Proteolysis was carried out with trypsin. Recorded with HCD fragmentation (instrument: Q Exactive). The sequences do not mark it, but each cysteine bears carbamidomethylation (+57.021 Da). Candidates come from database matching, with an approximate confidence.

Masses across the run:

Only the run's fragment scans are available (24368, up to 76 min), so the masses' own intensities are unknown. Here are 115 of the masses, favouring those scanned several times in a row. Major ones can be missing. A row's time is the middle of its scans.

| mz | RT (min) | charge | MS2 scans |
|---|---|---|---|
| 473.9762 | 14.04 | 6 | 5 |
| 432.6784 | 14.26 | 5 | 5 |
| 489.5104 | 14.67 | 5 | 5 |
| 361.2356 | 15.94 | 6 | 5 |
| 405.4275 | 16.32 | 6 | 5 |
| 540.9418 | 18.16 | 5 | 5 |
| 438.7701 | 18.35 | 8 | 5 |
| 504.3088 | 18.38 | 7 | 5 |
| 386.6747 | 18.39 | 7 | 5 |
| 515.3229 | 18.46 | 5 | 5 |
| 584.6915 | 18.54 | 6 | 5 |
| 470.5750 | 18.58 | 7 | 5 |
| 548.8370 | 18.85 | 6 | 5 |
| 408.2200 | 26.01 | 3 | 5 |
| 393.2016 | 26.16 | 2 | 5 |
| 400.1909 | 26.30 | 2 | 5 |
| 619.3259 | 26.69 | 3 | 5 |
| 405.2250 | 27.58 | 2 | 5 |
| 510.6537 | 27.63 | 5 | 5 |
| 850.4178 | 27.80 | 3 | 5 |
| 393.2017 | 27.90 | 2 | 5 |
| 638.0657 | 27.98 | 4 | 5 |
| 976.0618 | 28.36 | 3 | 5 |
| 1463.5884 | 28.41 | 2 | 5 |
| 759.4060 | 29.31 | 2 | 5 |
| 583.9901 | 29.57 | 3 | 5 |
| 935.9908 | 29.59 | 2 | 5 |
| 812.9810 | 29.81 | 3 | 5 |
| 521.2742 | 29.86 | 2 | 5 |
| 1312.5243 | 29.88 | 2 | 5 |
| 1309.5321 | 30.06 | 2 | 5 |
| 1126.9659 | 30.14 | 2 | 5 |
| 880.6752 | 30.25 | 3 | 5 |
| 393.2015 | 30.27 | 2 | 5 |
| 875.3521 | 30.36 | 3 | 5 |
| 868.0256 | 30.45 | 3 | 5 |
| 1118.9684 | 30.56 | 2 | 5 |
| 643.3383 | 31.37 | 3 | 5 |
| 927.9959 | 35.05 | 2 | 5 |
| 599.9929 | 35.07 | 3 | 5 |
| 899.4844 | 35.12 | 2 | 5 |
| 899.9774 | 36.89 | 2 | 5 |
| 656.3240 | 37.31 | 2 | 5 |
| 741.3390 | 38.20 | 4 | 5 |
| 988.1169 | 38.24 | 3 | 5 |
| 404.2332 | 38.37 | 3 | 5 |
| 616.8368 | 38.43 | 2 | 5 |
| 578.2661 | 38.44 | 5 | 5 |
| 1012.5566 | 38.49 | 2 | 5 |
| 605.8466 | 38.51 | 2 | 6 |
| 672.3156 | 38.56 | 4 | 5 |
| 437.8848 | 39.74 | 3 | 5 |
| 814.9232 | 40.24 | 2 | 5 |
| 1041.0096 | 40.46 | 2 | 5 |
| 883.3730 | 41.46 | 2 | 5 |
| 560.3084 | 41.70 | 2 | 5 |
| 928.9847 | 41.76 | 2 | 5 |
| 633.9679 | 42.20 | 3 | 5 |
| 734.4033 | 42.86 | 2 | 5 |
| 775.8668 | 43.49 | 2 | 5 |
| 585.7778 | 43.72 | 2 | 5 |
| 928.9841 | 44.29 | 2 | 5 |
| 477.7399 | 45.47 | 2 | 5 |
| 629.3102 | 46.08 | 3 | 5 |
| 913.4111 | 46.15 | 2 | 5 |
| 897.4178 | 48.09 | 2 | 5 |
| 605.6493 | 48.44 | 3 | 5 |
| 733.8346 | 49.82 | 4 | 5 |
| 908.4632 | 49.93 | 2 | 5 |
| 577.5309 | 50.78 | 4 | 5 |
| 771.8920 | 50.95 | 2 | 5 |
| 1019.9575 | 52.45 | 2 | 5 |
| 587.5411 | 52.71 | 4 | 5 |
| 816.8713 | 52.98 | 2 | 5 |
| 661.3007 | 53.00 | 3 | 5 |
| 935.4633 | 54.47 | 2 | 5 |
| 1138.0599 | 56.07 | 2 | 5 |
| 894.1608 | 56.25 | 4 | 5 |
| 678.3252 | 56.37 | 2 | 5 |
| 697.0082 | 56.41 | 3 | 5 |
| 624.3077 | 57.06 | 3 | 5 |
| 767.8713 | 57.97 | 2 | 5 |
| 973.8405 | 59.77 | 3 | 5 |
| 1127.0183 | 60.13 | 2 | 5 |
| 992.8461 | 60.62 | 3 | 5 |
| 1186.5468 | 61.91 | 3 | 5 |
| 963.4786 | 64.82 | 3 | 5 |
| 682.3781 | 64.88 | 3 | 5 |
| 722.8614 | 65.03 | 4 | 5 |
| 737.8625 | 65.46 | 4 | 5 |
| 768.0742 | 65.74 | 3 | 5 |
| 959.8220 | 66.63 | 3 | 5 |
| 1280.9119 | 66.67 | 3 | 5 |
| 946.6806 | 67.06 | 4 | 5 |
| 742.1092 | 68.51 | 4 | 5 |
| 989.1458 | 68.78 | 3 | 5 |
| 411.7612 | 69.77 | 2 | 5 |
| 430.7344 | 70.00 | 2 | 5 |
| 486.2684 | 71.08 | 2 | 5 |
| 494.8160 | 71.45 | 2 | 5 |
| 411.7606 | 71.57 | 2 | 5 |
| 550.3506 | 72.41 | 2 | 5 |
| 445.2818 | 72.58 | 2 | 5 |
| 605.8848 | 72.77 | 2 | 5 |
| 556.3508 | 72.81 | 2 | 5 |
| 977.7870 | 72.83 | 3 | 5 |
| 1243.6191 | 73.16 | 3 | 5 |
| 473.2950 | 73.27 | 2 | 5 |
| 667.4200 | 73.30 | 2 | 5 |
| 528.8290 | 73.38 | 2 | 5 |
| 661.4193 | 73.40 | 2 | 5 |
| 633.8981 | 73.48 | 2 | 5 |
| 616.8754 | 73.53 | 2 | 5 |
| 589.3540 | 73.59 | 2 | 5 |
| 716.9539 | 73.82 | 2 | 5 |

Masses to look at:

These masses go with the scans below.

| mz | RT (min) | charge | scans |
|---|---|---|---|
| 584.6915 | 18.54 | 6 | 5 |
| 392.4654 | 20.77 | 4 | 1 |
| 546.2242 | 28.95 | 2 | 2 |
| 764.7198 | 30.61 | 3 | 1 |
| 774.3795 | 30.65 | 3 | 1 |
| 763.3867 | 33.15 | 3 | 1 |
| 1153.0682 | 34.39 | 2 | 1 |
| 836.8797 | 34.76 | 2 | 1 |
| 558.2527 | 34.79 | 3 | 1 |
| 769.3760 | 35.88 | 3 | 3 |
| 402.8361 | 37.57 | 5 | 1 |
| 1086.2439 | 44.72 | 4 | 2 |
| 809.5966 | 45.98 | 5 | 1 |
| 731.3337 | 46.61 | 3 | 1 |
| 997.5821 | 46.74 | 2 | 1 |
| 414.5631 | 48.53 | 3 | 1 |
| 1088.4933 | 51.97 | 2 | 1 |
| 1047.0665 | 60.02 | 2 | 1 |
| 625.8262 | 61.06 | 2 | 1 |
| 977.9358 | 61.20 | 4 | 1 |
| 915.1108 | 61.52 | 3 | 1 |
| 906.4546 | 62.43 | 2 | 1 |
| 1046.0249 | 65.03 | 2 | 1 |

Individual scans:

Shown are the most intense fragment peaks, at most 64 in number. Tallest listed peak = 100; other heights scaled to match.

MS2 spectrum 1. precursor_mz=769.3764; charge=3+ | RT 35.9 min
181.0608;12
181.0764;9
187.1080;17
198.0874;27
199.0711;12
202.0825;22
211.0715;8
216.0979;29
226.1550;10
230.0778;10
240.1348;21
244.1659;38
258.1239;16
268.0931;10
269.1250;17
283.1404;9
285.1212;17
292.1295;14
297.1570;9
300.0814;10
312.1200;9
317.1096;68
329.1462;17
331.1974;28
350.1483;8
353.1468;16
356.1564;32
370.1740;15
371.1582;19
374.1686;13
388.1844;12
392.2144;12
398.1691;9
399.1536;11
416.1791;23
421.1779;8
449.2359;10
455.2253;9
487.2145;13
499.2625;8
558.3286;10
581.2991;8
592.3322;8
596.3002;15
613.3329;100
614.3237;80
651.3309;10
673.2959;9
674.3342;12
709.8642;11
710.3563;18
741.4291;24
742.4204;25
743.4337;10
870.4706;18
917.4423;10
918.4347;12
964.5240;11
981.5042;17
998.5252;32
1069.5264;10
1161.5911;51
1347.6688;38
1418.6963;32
Proposed peptide: ASQSVSNDVAWYQQ[Deamidated]KPGQSPK
Reliability: good
Could also be: ASQSVSNDVAWYQQKPGQ[Deamidated]SPK [speculative]
These differ only in where the modification sits.
What each peak is under the best match: 613.3329 -> y6; 317.1096 -> SND internal; 1161.5911 -> y10; 1347.6688 -> y11; 244.1659 -> y2; 356.1564 -> b4-H2O; 998.5252 -> y9; 1418.6963 -> y12; 216.0979 -> SQ internal; 331.1974 -> y3; 198.0874 -> SQ-H2O internal; 741.4291 -> y7; 416.1791 -> VSND internal; 202.0825 -> SN internal; 870.4706 -> y8; 329.1462 -> NDV internal; 981.5042 -> y9-NH3; 187.1080 -> SV internal; 269.1250 -> b3-H2O; 258.1239 -> AW internal; 370.1740 -> PGQS internal; 596.3002 -> y6-NH3; 292.1295 -> YQ internal; 374.1686 -> b4; 674.3342 -> y11++; 388.1844 -> SVSN internal; 709.8642 -> y12++; 917.4423 -> y16++; 226.1550 -> y2-H2O; 230.0778 -> ND internal; 283.1404 -> PGQ internal; 455.2253 -> b5-H2O; 581.2991 -> y10++; 350.1483 -> WY internal

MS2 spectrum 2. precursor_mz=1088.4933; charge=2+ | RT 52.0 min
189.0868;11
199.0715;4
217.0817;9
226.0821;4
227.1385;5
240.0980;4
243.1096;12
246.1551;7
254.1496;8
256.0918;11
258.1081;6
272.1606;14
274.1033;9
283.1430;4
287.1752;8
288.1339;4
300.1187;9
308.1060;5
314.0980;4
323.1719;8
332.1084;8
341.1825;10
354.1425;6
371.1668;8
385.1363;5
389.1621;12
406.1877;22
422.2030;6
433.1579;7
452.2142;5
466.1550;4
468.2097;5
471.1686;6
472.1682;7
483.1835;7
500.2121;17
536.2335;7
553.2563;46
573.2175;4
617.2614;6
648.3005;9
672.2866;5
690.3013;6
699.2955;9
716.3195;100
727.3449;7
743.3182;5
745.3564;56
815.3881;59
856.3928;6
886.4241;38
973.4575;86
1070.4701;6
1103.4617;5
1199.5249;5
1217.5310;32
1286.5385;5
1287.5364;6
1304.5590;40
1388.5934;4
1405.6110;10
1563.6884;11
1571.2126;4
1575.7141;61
Proposed peptide: NQQEIPSYLNDEPPEGSMK
Reliability: good
What each peak is: 745.3564 -> y7; 500.2121 -> b4; 243.1096 -> b2; 1563.6884 -> y14; 648.3005 -> y6; 371.1668 -> b3; 727.3449 -> y7-H2O; 483.1835 -> b4-NH3; 690.3013 -> y12++; 422.2030 -> y4; 856.3928 -> y8-H2O; 354.1425 -> b3-NH3; 1199.5249 -> y11-NH3; 1103.4617 -> y10; 226.0821 -> b2-NH3

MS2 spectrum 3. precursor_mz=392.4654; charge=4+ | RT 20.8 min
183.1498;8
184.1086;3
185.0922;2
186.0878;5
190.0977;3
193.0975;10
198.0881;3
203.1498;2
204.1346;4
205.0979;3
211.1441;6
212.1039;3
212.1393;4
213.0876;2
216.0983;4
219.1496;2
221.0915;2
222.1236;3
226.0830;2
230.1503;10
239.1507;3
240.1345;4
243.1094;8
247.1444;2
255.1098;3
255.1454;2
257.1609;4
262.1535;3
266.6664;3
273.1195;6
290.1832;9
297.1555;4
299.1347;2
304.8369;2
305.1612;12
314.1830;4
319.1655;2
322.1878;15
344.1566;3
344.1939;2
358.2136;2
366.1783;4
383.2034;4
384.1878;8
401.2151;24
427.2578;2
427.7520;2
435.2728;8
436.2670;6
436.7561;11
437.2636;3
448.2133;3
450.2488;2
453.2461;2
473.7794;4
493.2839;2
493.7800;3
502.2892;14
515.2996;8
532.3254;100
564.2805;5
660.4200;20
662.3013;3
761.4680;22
Proposed peptide: KQSGYGGQTKPIFR
Reliability: firm
What each peak is: 532.3254 -> y4; 401.2151 -> b4; 761.4680 -> y6; 660.4200 -> y5; 322.1878 -> y2; 502.2892 -> y9++; 305.1612 -> y2-NH3; 436.7561 -> y7-NH3++; 230.1503 -> TK internal; 193.0975 -> GY-CO internal; 384.1878 -> b4-NH3; 435.2728 -> y3; 183.1498 -> PI-CO internal; 515.2996 -> y4-NH3; 243.1094 -> GGQ internal; 436.2670 -> y7-H2O++; 211.1441 -> PI internal; 273.1195 -> QSG internal; 186.0878 -> GQ internal; 564.2805 -> b5; 216.0983 -> QS internal; 240.1345 -> b2-NH3; 383.2034 -> b4-H2O; 257.1609 -> b2; 473.7794 -> y8++; 212.1393 -> TK-H2O internal; 344.1566 -> GGQT internal; 239.1507 -> b2-H2O; 266.6664 -> y4++; 493.7800 -> y9-NH3++; 255.1098 -> QSG-H2O internal; 198.0881 -> QS-H2O internal; 344.1939 -> b3; 493.2839 -> y9-H2O++; 358.2136 -> PIF internal; 221.0915 -> GY internal

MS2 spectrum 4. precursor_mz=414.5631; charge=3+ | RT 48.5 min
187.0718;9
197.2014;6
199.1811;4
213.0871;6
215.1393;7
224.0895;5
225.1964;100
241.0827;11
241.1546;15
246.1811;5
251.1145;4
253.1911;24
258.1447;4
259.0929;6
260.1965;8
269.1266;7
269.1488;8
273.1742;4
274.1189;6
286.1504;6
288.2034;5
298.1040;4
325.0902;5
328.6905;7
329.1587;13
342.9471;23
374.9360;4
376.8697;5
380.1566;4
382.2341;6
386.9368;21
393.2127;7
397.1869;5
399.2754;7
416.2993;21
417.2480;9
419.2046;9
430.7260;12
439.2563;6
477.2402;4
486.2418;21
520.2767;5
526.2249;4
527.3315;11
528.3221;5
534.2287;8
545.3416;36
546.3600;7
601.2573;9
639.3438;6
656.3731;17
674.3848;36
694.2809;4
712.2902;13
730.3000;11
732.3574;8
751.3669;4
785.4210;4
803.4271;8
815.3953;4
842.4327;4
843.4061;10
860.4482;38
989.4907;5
Proposed peptide: [Delta:H(2)C(2)]-LLEGEEERLK
Reliability: good
What each peak is: 225.1964 -> a2; 860.4482 -> y7; 545.3416 -> y4; 674.3848 -> y5; 253.1911 -> b2; 416.2993 -> y3; 486.2418 -> y8-H2O++; 656.3731 -> y5-H2O; 430.7260 -> y7++; 241.0827 -> EE-H2O internal; 527.3315 -> y4-H2O; 187.0718 -> EG internal; 260.1965 -> y2; 803.4271 -> y6; 399.2754 -> y3-NH3; 393.2127 -> y6-H2O++; 328.6905 -> y5-H2O++; 382.2341 -> b3; 439.2563 -> b4; 286.1504 -> ER internal; 259.0929 -> EE internal; 989.4907 -> y8; 273.1742 -> y4++; 785.4210 -> y6-H2O; 842.4327 -> y7-H2O

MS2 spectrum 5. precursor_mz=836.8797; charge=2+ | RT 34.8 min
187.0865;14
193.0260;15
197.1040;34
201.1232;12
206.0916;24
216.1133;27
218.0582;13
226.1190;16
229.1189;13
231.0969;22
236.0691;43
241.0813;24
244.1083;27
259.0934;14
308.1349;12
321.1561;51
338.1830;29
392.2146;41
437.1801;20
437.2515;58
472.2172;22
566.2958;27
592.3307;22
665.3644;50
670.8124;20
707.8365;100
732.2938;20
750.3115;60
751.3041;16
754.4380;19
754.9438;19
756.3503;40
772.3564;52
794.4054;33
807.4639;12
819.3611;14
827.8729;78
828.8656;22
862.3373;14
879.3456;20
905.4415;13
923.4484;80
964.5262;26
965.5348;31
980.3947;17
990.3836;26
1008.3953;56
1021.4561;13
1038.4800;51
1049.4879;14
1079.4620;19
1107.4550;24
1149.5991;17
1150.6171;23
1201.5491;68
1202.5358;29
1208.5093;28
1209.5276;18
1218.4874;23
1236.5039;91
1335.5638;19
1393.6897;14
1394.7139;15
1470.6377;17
Proposed peptide: EEGRYDEEVEVYR
Reliability: firm
What each peak is: 707.8365 -> y11++; 1236.5039 -> b10; 923.4484 -> y7; 827.8729 -> precursor-H2O++; 1201.5491 -> y9; 750.3115 -> b6; 437.2515 -> y3; 1008.3953 -> b8; 772.3564 -> y12++; 321.1561 -> y2-NH3; 1038.4800 -> y8; 665.3644 -> y5; 794.4054 -> y6; 338.1830 -> y2; 1208.5093 -> a10; 566.2958 -> y4; 990.3836 -> b8-H2O; 241.0813 -> b2-H2O; 1107.4550 -> b9; 1218.4874 -> b10-H2O; 231.0969 -> a2; 472.2172 -> b4; 670.8124 -> y10-NH3++; 879.3456 -> b7; 732.2938 -> b6-H2O; 1079.4620 -> a9; 1335.5638 -> b11; 980.3947 -> a8; 259.0934 -> b2; 905.4415 -> y7-H2O; 1021.4561 -> y8-NH3; 229.1189 -> EV internal; 201.1232 -> EV-CO internal

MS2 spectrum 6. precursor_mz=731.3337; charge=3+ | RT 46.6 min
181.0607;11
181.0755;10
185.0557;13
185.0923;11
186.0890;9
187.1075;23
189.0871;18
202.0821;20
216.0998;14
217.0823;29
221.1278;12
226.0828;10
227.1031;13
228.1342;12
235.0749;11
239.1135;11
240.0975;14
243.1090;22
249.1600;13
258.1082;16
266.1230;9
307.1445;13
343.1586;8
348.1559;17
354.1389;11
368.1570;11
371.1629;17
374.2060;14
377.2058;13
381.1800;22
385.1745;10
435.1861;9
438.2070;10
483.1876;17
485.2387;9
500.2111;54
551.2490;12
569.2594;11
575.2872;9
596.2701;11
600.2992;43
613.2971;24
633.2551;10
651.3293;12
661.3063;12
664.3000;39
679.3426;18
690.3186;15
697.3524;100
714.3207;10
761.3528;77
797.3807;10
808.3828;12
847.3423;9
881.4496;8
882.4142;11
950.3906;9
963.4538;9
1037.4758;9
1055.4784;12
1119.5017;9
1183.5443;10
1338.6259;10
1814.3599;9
Compared with scan 2, this peptide measures about 16.01 Da heavier. Shared peaks include scan 2's b2, b3 and b4. Shifted by that mass: scan 2's y4 to 438.2070, y6 to 664.3000, y7 to 761.3528.
Proposed peptide: NQQEIPSYLNDEPPEGSM[Oxidation]K
Reliability: firm
What each peak is: 697.3524 -> y7-CH4SO; 761.3528 -> y7; 500.2111 -> b4; 600.2992 -> y6-CH4SO; 664.3000 -> y6; 613.2971 -> b5; 381.1800 -> y3; 243.1090 -> b2; 483.1876 -> b4-NH3; 348.1559 -> PSY internal; 371.1629 -> b3; 374.2060 -> y4-CH4SO; 354.1389 -> b3-NH3; 596.2701 -> b5-NH3; 438.2070 -> y4; 797.3807 -> b7; 226.0828 -> b2-NH3; 575.2872 -> PSYLN internal

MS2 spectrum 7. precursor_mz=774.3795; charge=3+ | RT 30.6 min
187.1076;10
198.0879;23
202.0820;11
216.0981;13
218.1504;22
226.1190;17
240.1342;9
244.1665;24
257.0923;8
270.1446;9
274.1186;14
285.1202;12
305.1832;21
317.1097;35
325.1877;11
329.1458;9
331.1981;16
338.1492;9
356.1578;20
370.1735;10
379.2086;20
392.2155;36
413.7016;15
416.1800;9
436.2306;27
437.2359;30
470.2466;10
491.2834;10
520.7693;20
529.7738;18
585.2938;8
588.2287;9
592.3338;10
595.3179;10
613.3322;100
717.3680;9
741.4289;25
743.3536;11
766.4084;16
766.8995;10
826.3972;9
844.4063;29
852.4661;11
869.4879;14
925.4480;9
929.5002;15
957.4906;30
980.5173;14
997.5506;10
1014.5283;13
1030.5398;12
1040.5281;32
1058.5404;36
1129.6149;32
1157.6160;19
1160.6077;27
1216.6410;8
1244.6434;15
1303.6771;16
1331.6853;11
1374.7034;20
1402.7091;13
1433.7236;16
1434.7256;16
Proposed peptide: ASQSVSNDVAW[Oxidation]YQQKPGQSPK
Reliability: tentative
What each peak is: 613.3322 -> y6; 317.1097 -> SND internal; 1160.6077 -> y10; 741.4289 -> y7; 244.1665 -> y2; 356.1578 -> b4-H2O; 1434.7256 -> y12 iso1; 331.1981 -> y3; 1433.7236 -> y12; 980.5173 -> y9-NH3; 869.4879 -> y8; 852.4661 -> y8-NH3; 997.5506 -> y9; 370.1735 -> PGQS internal; 766.8995 -> y13++; 595.3179 -> y6-H2O; 717.3680 -> y12++; 329.1458 -> NDV internal; 416.1800 -> VSND internal

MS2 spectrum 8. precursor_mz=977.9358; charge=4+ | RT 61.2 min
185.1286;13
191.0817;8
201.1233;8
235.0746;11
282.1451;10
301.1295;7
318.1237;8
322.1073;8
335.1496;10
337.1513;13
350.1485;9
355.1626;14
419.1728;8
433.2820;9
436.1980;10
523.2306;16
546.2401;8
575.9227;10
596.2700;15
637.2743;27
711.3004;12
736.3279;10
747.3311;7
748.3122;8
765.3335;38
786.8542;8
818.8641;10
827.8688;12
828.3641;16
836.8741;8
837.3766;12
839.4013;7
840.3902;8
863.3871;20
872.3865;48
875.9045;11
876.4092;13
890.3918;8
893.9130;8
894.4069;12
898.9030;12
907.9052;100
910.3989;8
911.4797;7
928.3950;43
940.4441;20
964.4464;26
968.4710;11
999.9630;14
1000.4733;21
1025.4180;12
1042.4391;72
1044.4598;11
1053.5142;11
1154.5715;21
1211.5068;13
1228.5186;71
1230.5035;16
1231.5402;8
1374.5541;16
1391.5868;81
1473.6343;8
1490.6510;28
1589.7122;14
Proposed peptide: KM[Oxidation]YFLTANHCGMTTAAIASSM[Oxidation]VVYWNYQNSTCR
Reliability: tentative
Could also be: KMYFLTANHCGM[Oxidation]TTAAIASSM[Oxidation]VVYWNYQNSTCR [tentative]
These differ only in where the modification sits.
What each peak is under the best match: 907.9052 -> b16++; 1391.5868 -> y10; 1042.4391 -> y8; 1228.5186 -> y9; 872.3865 -> b15++; 928.3950 -> y7; 765.3335 -> y6; 1490.6510 -> y11; 637.2743 -> y5; 964.4464 -> b17++; 1000.4733 -> b18++ iso1; 863.3871 -> b15-H2O++; 1374.5541 -> y10-NH3; 828.3641 -> b14-NH3++; 523.2306 -> y4; 999.9630 -> b18++; 1589.7122 -> y12; 185.1286 -> AI internal; 1025.4180 -> y8-NH3; 827.8688 -> b14-H2O++; 898.9030 -> b16-H2O++; 894.4069 -> b24+++; 837.3766 -> b14++ iso1; 235.0746 -> SM[Oxidation] internal; 436.1980 -> y3; 335.1496 -> y2; 350.1485 -> YW internal; 786.8542 -> y12-NH3++; 318.1237 -> y2-NH3; 748.3122 -> y6-NH3; 1473.6343 -> y11-NH3; 322.1073 -> SSM[Oxidation] internal; 836.8741 -> b14++; 419.1728 -> y3-NH3; 301.1295 -> WN internal

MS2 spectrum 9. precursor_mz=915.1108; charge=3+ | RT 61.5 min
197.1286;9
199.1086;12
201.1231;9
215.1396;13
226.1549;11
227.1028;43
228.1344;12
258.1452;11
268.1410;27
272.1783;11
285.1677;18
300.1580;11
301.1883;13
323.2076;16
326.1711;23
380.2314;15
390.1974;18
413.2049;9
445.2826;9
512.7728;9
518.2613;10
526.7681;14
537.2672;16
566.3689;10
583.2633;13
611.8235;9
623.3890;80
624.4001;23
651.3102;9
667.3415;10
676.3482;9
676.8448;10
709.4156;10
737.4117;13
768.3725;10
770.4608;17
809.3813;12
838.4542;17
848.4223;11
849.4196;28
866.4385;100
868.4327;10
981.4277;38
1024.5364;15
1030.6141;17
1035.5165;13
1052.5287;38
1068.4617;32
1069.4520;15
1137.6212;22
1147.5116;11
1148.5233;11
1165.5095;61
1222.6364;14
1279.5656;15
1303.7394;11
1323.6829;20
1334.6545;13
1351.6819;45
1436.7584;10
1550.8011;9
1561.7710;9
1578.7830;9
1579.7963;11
Proposed peptide: QRPGQGLEWIGEINPSN[Deamidated]GGTNFNEK
Reliability: good
What each peak is: 866.4385 -> b8; 1165.5095 -> y11; 1351.6819 -> b12; 981.4277 -> y9; 1052.5287 -> b9; 1068.4617 -> y10; 849.4196 -> b8-NH3; 268.1410 -> b2-NH3; 1323.6829 -> a12; 390.1974 -> y3; 285.1677 -> b2; 838.4542 -> a8; 537.2672 -> y4; 1279.5656 -> y12; 1024.5364 -> a9; 1222.6364 -> b11; 526.7681 -> b9++; 1334.6545 -> b12-NH3; 583.2633 -> y11++; 737.4117 -> b7; 1035.5165 -> b9-NH3; 809.3813 -> y7; 228.1344 -> IN internal; 1148.5233 -> y11-H2O iso1; 1147.5116 -> y11-H2O; 300.1580 -> GLE internal; 1579.7963 -> b14 iso1; 258.1452 -> y2-H2O; 667.3415 -> b12-H2O++; 709.4156 -> a7; 518.2613 -> b9-NH3++; 676.8448 -> b12++ iso1; 651.3102 -> y5; 1550.8011 -> a14; 676.3482 -> b12++; 1578.7830 -> b14; 611.8235 -> b11++; 1561.7710 -> b14-NH3

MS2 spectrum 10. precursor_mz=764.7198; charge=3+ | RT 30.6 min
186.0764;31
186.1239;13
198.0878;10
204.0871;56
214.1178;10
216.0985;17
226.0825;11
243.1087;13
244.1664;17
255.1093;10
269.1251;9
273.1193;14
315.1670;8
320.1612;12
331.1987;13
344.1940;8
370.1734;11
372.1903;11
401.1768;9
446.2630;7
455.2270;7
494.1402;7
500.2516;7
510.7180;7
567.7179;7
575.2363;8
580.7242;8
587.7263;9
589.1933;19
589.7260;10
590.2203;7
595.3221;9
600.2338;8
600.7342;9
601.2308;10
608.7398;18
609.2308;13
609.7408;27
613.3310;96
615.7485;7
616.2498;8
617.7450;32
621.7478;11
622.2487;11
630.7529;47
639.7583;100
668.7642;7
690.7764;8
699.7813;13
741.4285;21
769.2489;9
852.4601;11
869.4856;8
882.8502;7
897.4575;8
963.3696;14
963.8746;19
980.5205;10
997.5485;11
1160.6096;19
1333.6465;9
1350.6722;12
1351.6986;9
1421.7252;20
Proposed peptide: ASQNVGTNVAW[Trp->Kynurenin]YQQKPGQSPK
Reliability: good
What each peak is: 613.3310 -> y6; 741.4285 -> y7; 1421.7252 -> y12; 1160.6096 -> y10; 244.1664 -> y2; 273.1193 -> GTN internal; 331.1987 -> y3; 1350.6722 -> y11; 997.5485 -> y9; 370.1734 -> PGQS internal; 372.1903 -> NVGT internal; 852.4601 -> y8-NH3; 255.1093 -> GTN-H2O internal; 980.5205 -> y9-NH3; 595.3221 -> y6-H2O; 1333.6465 -> y11-NH3; 401.1768 -> b4; 269.1251 -> b3-H2O; 869.4856 -> y8; 315.1670 -> TNV internal; 500.2516 -> b5

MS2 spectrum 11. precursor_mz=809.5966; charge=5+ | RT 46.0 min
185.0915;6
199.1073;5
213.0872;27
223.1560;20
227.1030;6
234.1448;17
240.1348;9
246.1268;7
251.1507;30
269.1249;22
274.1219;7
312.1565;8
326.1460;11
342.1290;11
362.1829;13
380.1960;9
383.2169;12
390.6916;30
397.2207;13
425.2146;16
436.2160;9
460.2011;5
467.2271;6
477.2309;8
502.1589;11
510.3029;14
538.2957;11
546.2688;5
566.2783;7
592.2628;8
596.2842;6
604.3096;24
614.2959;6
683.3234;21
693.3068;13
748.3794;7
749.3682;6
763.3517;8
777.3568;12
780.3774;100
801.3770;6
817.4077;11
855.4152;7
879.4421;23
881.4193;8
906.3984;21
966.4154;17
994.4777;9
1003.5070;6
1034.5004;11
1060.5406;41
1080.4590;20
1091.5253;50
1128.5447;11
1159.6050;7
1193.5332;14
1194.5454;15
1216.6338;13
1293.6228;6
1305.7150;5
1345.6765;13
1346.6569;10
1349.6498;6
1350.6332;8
Proposed peptide: HLESFYEKPPPGLIKEDETKPEDCIPDVPGNEHAR
Reliability: good
What each peak is: 780.3774 -> y7; 1091.5253 -> y10; 390.6916 -> y7++; 251.1507 -> b2; 213.0872 -> PD internal; 879.4421 -> y8; 269.1249 -> PGN internal; 683.3234 -> y6; 906.3984 -> b7; 223.1560 -> a2; 362.1829 -> b3-H2O; 383.2169 -> y3; 777.3568 -> b6; 502.1589 -> PEDC internal; 342.1290 -> PED internal; 1034.5004 -> b8; 380.1960 -> b3; 994.4777 -> y9; 312.1565 -> PDV internal; 763.3517 -> y7-NH3; 274.1219 -> CI internal; 246.1268 -> CI-CO internal; 748.3794 -> b13++; 566.2783 -> b9++; 185.0915 -> PD-CO internal; 749.3682 -> a6; 614.2959 -> b5; 596.2842 -> b5-H2O; 227.1030 -> PE internal; 467.2271 -> b4; 199.1073 -> PE-CO internal; 546.2688 -> y10++

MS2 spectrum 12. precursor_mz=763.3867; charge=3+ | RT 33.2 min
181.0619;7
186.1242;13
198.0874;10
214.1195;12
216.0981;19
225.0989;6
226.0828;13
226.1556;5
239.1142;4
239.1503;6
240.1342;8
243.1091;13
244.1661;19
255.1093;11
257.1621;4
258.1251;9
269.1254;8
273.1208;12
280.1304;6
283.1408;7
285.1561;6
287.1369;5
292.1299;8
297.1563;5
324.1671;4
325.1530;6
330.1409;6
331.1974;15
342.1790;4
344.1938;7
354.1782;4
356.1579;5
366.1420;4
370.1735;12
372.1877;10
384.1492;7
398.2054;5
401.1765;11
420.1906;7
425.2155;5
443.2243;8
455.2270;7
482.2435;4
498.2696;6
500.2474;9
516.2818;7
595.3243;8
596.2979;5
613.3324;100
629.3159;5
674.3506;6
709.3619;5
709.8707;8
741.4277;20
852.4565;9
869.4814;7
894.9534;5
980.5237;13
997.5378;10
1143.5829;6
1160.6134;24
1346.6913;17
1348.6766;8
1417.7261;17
Relative to scan 10, the neutral mass is about 4.00 Da lighter. Recurring here: scan 10's b5, y2, y3, y6, y7, y8, y9 and y10. Shifted by that mass: that scan's y11 to 1346.6913, y12 to 1417.7261.
Proposed peptide: ASQNVGTNVAWYQQKPGQSPK
Reliability: firm
What each peak is: 613.3324 -> y6; 1160.6134 -> y10; 741.4277 -> y7; 244.1661 -> y2; 216.0981 -> SQ internal; 1417.7261 -> y12; 1346.6913 -> y11; 331.1974 -> y3; 980.5237 -> y9-NH3; 243.1091 -> QN internal; 186.1242 -> NV-CO internal; 214.1195 -> NV internal; 273.1208 -> GTN internal; 370.1735 -> PGQS internal; 401.1765 -> b4; 255.1093 -> GTN-H2O internal; 198.0874 -> SQ-H2O internal; 372.1877 -> NVGT internal; 997.5378 -> y9; 500.2474 -> b5; 852.4565 -> y8-NH3; 258.1251 -> AW internal; 292.1299 -> YQ internal; 269.1254 -> b3-H2O; 595.3243 -> y6-H2O; 869.4814 -> y8; 384.1492 -> b4-NH3; 283.1408 -> PGQ internal; 420.1906 -> YQQ internal; 516.2818 -> y5; 498.2696 -> y5-H2O; 285.1561 -> NVA internal; 330.1409 -> SQN internal; 1143.5829 -> y10-NH3; 709.3619 -> y12++; 226.1556 -> y2-H2O; 596.2979 -> y6-NH3; 894.9534 -> y16++; 287.1369 -> b3; 257.1621 -> QK internal; 342.1790 -> QNV internal; 482.2435 -> b5-H2O

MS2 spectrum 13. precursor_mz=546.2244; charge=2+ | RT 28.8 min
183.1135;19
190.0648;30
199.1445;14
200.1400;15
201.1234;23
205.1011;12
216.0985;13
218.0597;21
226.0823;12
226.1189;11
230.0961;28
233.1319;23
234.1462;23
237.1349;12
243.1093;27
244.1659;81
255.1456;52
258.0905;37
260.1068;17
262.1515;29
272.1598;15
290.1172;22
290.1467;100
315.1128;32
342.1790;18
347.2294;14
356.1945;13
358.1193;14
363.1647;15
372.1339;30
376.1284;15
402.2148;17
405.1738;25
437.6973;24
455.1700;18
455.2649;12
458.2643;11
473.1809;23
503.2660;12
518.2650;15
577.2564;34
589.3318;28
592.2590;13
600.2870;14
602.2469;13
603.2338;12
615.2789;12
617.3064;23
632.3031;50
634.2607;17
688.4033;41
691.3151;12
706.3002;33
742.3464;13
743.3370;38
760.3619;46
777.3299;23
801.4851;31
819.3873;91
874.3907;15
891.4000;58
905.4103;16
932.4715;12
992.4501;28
Proposed peptide: CGPCNTFVH
Reliability: firm
What each peak is: 255.1456 -> y2; 315.1128 -> b3; 190.0648 -> a2; 437.6973 -> y7++; 617.3064 -> y5; 777.3299 -> y6; 218.0597 -> b2; 402.2148 -> y3; 874.3907 -> y7; 503.2660 -> y4; 237.1349 -> y2-H2O

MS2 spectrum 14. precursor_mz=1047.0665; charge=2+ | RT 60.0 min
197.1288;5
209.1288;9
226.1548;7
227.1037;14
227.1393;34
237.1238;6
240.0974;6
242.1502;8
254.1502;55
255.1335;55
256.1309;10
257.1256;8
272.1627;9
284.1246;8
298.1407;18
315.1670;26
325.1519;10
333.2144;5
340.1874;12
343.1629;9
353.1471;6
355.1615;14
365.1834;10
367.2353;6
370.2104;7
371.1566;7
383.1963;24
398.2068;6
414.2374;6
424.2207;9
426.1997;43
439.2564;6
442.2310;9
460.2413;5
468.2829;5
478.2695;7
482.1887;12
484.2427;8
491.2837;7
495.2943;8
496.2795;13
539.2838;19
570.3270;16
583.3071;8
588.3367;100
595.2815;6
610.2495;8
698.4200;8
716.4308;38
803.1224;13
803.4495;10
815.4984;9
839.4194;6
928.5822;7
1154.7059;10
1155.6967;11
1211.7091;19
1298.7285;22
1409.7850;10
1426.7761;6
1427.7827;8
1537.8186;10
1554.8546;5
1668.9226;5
Proposed peptide: no peptide assigned

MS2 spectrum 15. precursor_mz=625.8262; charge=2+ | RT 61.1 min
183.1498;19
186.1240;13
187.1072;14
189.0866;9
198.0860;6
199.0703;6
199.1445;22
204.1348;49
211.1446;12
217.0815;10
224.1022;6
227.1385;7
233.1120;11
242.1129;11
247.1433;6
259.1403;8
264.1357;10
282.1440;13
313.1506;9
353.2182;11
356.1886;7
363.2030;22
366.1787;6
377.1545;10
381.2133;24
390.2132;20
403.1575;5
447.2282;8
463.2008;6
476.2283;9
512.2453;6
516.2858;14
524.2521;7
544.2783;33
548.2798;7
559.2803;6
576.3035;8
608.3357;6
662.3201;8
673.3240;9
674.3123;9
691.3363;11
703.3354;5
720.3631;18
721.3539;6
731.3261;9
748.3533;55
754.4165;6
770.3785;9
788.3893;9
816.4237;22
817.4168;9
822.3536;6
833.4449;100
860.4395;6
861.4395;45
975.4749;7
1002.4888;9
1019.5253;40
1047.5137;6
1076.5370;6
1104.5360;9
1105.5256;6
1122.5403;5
Proposed peptide: RGGWFSGLWGK
Reliability: firm
What each peak is: 833.4449 -> a8; 748.3533 -> b7; 204.1348 -> y2; 861.4395 -> b8; 1019.5253 -> a9; 390.2132 -> y3; 187.1072 -> y2-NH3; 186.1240 -> y2-H2O; 691.3363 -> b6; 731.3261 -> b7-NH3; 1104.5360 -> b10; 674.3123 -> b6-NH3; 673.3240 -> b6-H2O; 1076.5370 -> y10-H2O; 1047.5137 -> b9

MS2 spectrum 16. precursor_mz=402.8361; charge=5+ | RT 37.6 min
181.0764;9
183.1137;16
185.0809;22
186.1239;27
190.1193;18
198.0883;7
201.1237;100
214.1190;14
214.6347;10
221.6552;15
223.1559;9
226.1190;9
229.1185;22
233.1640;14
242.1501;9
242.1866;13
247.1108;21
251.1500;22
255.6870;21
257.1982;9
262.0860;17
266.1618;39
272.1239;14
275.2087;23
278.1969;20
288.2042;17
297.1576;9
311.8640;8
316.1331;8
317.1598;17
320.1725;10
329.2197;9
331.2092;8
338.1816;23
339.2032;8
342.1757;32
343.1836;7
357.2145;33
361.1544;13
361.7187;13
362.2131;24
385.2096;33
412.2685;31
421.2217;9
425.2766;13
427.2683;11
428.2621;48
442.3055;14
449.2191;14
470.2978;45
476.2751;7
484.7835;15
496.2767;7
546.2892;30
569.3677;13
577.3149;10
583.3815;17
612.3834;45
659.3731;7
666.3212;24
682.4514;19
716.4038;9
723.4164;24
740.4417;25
Proposed peptide: LKDIIVM[Oxidation]NVDLQSIHKK
Reliability: firm
What each peak is: 470.2978 -> b4; 612.3834 -> y5; 357.2145 -> b3; 412.2685 -> y3; 740.4417 -> y6; 723.4164 -> y6-NH3; 362.2131 -> y6-NH3++; 275.2087 -> y2; 338.1816 -> SIH internal; 682.4514 -> b6; 583.3815 -> b5; 484.7835 -> y8++; 442.3055 -> a4; 361.7187 -> y6-H2O++; 242.1866 -> b2; 361.1544 -> VM[Oxidation]N internal; 427.2683 -> y7++; 320.1725 -> SIH-H2O internal; 257.1982 -> y2-H2O; 329.2197 -> a3; 339.2032 -> b3-H2O

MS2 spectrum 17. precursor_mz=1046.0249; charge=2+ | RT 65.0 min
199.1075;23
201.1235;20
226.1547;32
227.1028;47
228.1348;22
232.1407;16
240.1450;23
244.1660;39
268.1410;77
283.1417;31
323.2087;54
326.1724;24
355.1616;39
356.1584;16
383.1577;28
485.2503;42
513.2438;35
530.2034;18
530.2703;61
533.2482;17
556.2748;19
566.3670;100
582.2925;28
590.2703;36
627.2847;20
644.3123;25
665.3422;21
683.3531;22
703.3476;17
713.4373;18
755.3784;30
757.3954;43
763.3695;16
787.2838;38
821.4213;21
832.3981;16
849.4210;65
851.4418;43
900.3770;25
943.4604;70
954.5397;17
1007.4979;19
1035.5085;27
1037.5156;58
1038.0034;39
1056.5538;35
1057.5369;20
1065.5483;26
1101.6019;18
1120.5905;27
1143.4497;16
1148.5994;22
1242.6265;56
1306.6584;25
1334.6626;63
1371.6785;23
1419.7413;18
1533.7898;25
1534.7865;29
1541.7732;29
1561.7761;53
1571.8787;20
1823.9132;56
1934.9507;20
Proposed peptide: [Gln->pyro-Glu]-QRPGQGLEWIGEINPSNGR
Reliability: firm
What each peak is: 268.1410 -> b2; 943.4604 -> y9; 849.4210 -> b8; 1334.6626 -> b12; 530.2703 -> y5; 1037.5156 -> precursor-NH3++; 1242.6265 -> y11; 1823.9132 -> y17; 1561.7761 -> b14; 757.3954 -> y7; 590.2703 -> b6-NH3; 513.2438 -> y5-NH3; 1056.5538 -> y10; 283.1417 -> PGQ internal; 1534.7865 -> a14 iso1; 1541.7732 -> y14; 582.2925 -> PGQGLE internal; 1035.5085 -> b9; 1120.5905 -> a10; 644.3123 -> y6; 1533.7898 -> a14; 1306.6584 -> a12; 1371.6785 -> y12; 240.1450 -> a2; 1148.5994 -> b10; 228.1348 -> IN internal; 627.2847 -> y6-NH3; 703.3476 -> b7-NH3; 533.2482 -> b5-NH3; 356.1584 -> PSNG internal; 232.1407 -> y2; 832.3981 -> b8-NH3

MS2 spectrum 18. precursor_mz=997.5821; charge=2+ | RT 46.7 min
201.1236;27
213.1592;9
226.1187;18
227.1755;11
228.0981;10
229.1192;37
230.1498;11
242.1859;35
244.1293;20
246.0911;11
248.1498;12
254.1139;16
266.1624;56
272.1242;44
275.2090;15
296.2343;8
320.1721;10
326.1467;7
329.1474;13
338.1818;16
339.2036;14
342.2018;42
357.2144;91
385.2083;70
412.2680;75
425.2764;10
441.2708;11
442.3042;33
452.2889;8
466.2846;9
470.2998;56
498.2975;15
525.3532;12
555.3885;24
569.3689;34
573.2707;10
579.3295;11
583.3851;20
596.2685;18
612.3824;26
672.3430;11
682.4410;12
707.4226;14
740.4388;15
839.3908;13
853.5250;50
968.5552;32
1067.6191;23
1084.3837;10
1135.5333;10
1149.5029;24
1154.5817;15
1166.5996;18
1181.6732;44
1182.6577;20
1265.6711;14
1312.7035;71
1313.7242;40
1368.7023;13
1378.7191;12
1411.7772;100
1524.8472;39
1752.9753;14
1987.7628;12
Against scan 16, this peptide measures about 15.99 Da lighter. Shared peaks include scan 16's b3, b4, b5, b6, y2, y3, y5 and y6.
Proposed peptide: LKDIIVMNVDLQSIHKK
Reliability: firm
What each peak is: 1411.7772 -> y12; 357.2144 -> b3; 412.2680 -> y3; 1312.7035 -> y11; 266.1624 -> HK internal; 470.2998 -> b4; 853.5250 -> y7; 1181.6732 -> y10; 342.2018 -> DII internal; 1524.8472 -> y13; 229.1192 -> DI internal; 242.1859 -> b2; 442.3042 -> a4; 968.5552 -> y8; 201.1236 -> SI internal; 612.3824 -> y5; 555.3885 -> a5; 1067.6191 -> y9; 244.1293 -> KD internal; 583.3851 -> b5; 338.1818 -> SIH internal; 275.2090 -> y2; 740.4388 -> y6; 339.2036 -> b3-H2O; 1752.9753 -> y15; 329.1474 -> NVD internal; 682.4410 -> b6; 525.3532 -> y4; 441.2708 -> DIIV internal; 227.1755 -> II internal; 246.0911 -> MN internal; 320.1721 -> SIH-H2O internal; 213.1592 -> IV internal; 452.2889 -> b4-H2O

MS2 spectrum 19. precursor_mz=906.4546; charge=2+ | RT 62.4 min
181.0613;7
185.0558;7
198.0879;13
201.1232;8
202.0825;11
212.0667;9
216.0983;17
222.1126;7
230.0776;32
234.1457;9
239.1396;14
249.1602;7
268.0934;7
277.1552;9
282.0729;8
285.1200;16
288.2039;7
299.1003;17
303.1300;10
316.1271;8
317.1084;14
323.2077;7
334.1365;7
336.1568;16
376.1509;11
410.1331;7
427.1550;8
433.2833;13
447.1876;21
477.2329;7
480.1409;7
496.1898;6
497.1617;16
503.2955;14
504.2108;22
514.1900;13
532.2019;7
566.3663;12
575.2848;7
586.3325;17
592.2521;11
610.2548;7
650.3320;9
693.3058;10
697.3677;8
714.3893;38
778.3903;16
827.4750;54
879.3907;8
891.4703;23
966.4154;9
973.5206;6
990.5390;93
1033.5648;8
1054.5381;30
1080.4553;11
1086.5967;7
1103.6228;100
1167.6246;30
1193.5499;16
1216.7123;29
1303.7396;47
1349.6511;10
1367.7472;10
Proposed peptide: DNSQSILYLQM[Oxidation]NTLR
Reliability: firm
What each peak is: 1103.6228 -> y9-CH4SO; 990.5390 -> y8-CH4SO; 827.4750 -> y7-CH4SO; 1303.7396 -> y11-CH4SO; 714.3893 -> y6-CH4SO; 230.0776 -> b2; 1054.5381 -> y8; 1167.6246 -> y9; 1216.7123 -> y10-CH4SO; 891.4703 -> y7; 299.1003 -> b3-H2O; 586.3325 -> y5-CH4SO; 778.3903 -> y6; 285.1200 -> SQS-H2O internal; 503.2955 -> y4; 317.1084 -> b3; 514.1900 -> b5-H2O; 202.0825 -> a2; 1367.7472 -> y11; 303.1300 -> SQS internal; 212.0667 -> b2-H2O; 650.3320 -> y5; 427.1550 -> b4-H2O; 288.2039 -> y2; 532.2019 -> b5

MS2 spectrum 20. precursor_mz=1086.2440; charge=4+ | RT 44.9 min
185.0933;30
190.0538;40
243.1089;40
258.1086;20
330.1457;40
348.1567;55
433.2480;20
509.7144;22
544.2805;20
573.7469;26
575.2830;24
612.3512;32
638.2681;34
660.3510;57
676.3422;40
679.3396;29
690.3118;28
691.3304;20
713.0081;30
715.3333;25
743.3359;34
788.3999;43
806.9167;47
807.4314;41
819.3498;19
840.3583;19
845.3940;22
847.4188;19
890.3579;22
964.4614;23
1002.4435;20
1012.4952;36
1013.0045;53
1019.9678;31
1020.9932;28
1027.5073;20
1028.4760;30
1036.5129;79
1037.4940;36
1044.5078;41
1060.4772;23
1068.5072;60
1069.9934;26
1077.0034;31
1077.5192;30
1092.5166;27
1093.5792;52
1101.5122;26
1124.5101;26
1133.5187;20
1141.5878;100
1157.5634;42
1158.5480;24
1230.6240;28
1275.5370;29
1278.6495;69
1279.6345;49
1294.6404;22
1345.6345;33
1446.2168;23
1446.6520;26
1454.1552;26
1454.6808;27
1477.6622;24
Proposed peptide: [Acetyl]-M[Oxidation]NQTDKNQQEIPSYLNDEPPEGSM[Oxidation]KDHPQQQPGMLSR
Reliability: fair
Could also be: [Acetyl]-M[Oxidation]NQTDKNQQEIPSYLNDEPPEGSMKDHPQQQPGM[Oxidation]LSR [speculative]
These differ only in where the modification sits.
What each peak is under the best match: 1141.5878 -> y10; 1278.6495 -> y11; 1068.5072 -> y19++; 660.3510 -> y6; 348.1567 -> PSY internal; 788.3999 -> y7; 1044.5078 -> y9; 330.1457 -> PSY-H2O internal; 190.0538 -> b1; 743.3359 -> b12++; 638.2681 -> b10++; 1019.9678 -> y18++; 1275.5370 -> b10; 690.3118 -> PSYLND internal; 1124.5101 -> y20-NH3++; 573.7469 -> b9++; 1477.6622 -> y26++; 575.2830 -> PSYLN internal; 509.7144 -> b8++; 890.3579 -> b7; 1027.5073 -> y9-NH3

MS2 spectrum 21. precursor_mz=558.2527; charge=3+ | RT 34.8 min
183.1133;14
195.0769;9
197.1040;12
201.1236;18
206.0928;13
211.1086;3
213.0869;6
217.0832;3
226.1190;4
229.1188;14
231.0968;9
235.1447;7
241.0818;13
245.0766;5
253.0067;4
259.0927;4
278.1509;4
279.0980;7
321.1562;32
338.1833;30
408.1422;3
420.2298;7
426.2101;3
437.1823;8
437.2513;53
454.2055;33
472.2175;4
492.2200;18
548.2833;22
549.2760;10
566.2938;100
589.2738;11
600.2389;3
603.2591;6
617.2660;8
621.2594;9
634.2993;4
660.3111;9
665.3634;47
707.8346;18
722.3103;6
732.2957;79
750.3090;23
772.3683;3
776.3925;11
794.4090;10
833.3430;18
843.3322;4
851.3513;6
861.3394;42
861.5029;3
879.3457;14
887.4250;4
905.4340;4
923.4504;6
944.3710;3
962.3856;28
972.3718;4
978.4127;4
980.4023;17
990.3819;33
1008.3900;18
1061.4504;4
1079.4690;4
The same neutral mass as scan 5, at another charge and at about the same time. The peaks in common include scan 5's b8, y2, y3, y4, y5, y6, y7 and y11++.
Proposed peptide: EEGRYDEEVEVYR
Reliability: firm
What each peak is: 566.2938 -> y4; 732.2957 -> b6-H2O; 437.2513 -> y3; 665.3634 -> y5; 861.3394 -> b7-H2O; 990.3819 -> b8-H2O; 454.2055 -> b4-H2O; 321.1562 -> y2-NH3; 338.1833 -> y2; 750.3090 -> b6; 548.2833 -> y4-H2O; 1008.3900 -> b8; 201.1236 -> EV-CO internal; 707.8346 -> y11++; 492.2200 -> GRYD internal; 980.4023 -> a8; 879.3457 -> b7; 229.1188 -> EV internal; 241.0818 -> b2-H2O; 776.3925 -> y6-H2O; 794.4090 -> y6; 231.0968 -> a2; 617.2660 -> b5-H2O; 279.0980 -> YD internal; 420.2298 -> y3-NH3; 851.3513 -> a7; 923.4504 -> y7; 722.3103 -> a6; 245.0766 -> DE internal; 905.4340 -> y7-H2O; 259.0927 -> b2; 472.2175 -> b4; 217.0832 -> DE-CO internal; 211.1086 -> EV-H2O internal; 408.1422 -> YDE internal

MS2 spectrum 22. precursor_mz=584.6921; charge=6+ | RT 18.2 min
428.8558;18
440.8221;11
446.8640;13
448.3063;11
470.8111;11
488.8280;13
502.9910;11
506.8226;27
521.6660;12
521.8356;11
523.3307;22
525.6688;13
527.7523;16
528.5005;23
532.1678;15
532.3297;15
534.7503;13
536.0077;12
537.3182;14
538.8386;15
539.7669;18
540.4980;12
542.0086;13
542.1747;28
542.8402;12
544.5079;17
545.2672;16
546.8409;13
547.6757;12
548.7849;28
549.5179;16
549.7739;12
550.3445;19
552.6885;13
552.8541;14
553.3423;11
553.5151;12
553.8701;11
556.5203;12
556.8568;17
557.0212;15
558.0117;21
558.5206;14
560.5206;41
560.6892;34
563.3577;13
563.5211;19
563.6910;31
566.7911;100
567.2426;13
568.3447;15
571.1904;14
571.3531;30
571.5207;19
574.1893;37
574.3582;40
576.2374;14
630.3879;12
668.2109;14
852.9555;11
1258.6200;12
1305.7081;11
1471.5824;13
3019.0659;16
Proposed peptide: no confident match

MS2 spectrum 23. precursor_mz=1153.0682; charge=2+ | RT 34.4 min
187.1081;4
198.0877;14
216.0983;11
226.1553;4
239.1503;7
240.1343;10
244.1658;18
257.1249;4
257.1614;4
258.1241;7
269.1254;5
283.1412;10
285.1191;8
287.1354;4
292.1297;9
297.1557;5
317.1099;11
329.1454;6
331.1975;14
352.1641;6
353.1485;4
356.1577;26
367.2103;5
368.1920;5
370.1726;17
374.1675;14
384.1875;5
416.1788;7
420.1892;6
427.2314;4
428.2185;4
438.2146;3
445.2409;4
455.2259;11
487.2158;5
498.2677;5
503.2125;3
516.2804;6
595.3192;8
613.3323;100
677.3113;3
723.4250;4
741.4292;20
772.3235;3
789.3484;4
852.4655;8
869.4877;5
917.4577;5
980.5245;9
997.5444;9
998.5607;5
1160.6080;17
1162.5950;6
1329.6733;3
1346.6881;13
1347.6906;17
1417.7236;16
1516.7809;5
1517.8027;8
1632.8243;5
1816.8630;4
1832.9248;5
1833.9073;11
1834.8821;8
Against scan 1, the neutral mass is about 0.99 Da lighter. The peaks in common include scan 1's b4, y2, y3, y6 and y7. Moved by the same mass: that scan's y8 to 869.4877, y9 to 997.5444, y10 to 1160.6080, y11 to 1346.6881, y12 to 1417.7236.
Proposed peptide: ASQSVSNDVAWYQQKPGQSPK
Reliability: firm
What each peak is: 613.3323 -> y6; 356.1577 -> b4-H2O; 741.4292 -> y7; 244.1658 -> y2; 370.1726 -> PGQS internal; 1347.6906 -> y11 iso1; 1160.6080 -> y10; 1417.7236 -> y12; 331.1975 -> y3; 374.1675 -> b4; 198.0877 -> SQ-H2O internal; 1346.6881 -> y11; 317.1099 -> SND internal; 455.2259 -> b5-H2O; 216.0983 -> SQ internal; 283.1412 -> PGQ internal; 292.1297 -> YQ internal; 997.5444 -> y9; 980.5245 -> y9-NH3; 595.3192 -> y6-H2O; 852.4655 -> y8-NH3; 416.1788 -> VSND internal; 258.1241 -> AW internal; 420.1892 -> YQQ internal; 516.2804 -> y5; 329.1454 -> NDV internal; 1516.7809 -> y13; 269.1254 -> b3-H2O; 869.4877 -> y8; 498.2677 -> y5-H2O; 226.1553 -> y2-H2O; 257.1249 -> QQ internal; 187.1081 -> SV internal; 287.1354 -> b3; 257.1614 -> QK internal

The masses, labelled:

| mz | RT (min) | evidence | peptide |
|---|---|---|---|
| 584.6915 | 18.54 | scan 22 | not assigned |
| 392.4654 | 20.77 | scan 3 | KQSGYGGQTKPIFR |
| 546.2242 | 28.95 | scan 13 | CGPCNTFVH |
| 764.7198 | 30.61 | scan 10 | ASQNVGTNVAW[Trp->Kynurenin]YQQKPGQSPK |
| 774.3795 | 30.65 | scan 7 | ASQSVSNDVAW[Oxidation]YQQKPGQSPK (only a guess) |
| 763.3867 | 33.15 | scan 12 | ASQNVGTNVAWYQQKPGQSPK |
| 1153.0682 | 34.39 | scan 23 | ASQSVSNDVAWYQQKPGQSPK |
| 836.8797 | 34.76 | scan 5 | EEGRYDEEVEVYR |
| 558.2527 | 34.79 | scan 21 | EEGRYDEEVEVYR |
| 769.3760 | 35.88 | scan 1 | ASQSVSNDVAWYQQ[Deamidated]KPGQSPK (site uncertain) |
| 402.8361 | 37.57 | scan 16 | LKDIIVM[Oxidation]NVDLQSIHKK |
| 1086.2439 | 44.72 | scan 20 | [Acetyl]-M[Oxidation]NQTDKNQQEIPSYLNDEPPEGSM[Oxidation]KDHPQQQPGMLSR (site uncertain) |
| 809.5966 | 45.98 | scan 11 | HLESFYEKPPPGLIKEDETKPEDCIPDVPGNEHAR |
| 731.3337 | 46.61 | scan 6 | NQQEIPSYLNDEPPEGSM[Oxidation]K |
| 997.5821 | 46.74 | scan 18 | LKDIIVMNVDLQSIHKK |
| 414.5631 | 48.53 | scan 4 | [Delta:H(2)C(2)]-LLEGEEERLK |
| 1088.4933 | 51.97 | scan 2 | NQQEIPSYLNDEPPEGSMK |
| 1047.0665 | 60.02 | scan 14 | not assigned |
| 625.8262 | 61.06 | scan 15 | RGGWFSGLWGK |
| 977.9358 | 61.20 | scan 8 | KM[Oxidation]YFLTANHCGMTTAAIASSM[Oxidation]VVYWNYQNSTCR (site uncertain) |
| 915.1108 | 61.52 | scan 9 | QRPGQGLEWIGEINPSN[Deamidated]GGTNFNEK |
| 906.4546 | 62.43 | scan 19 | DNSQSILYLQM[Oxidation]NTLR |
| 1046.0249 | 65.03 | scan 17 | [Gln->pyro-Glu]-QRPGQGLEWIGEINPSNGR |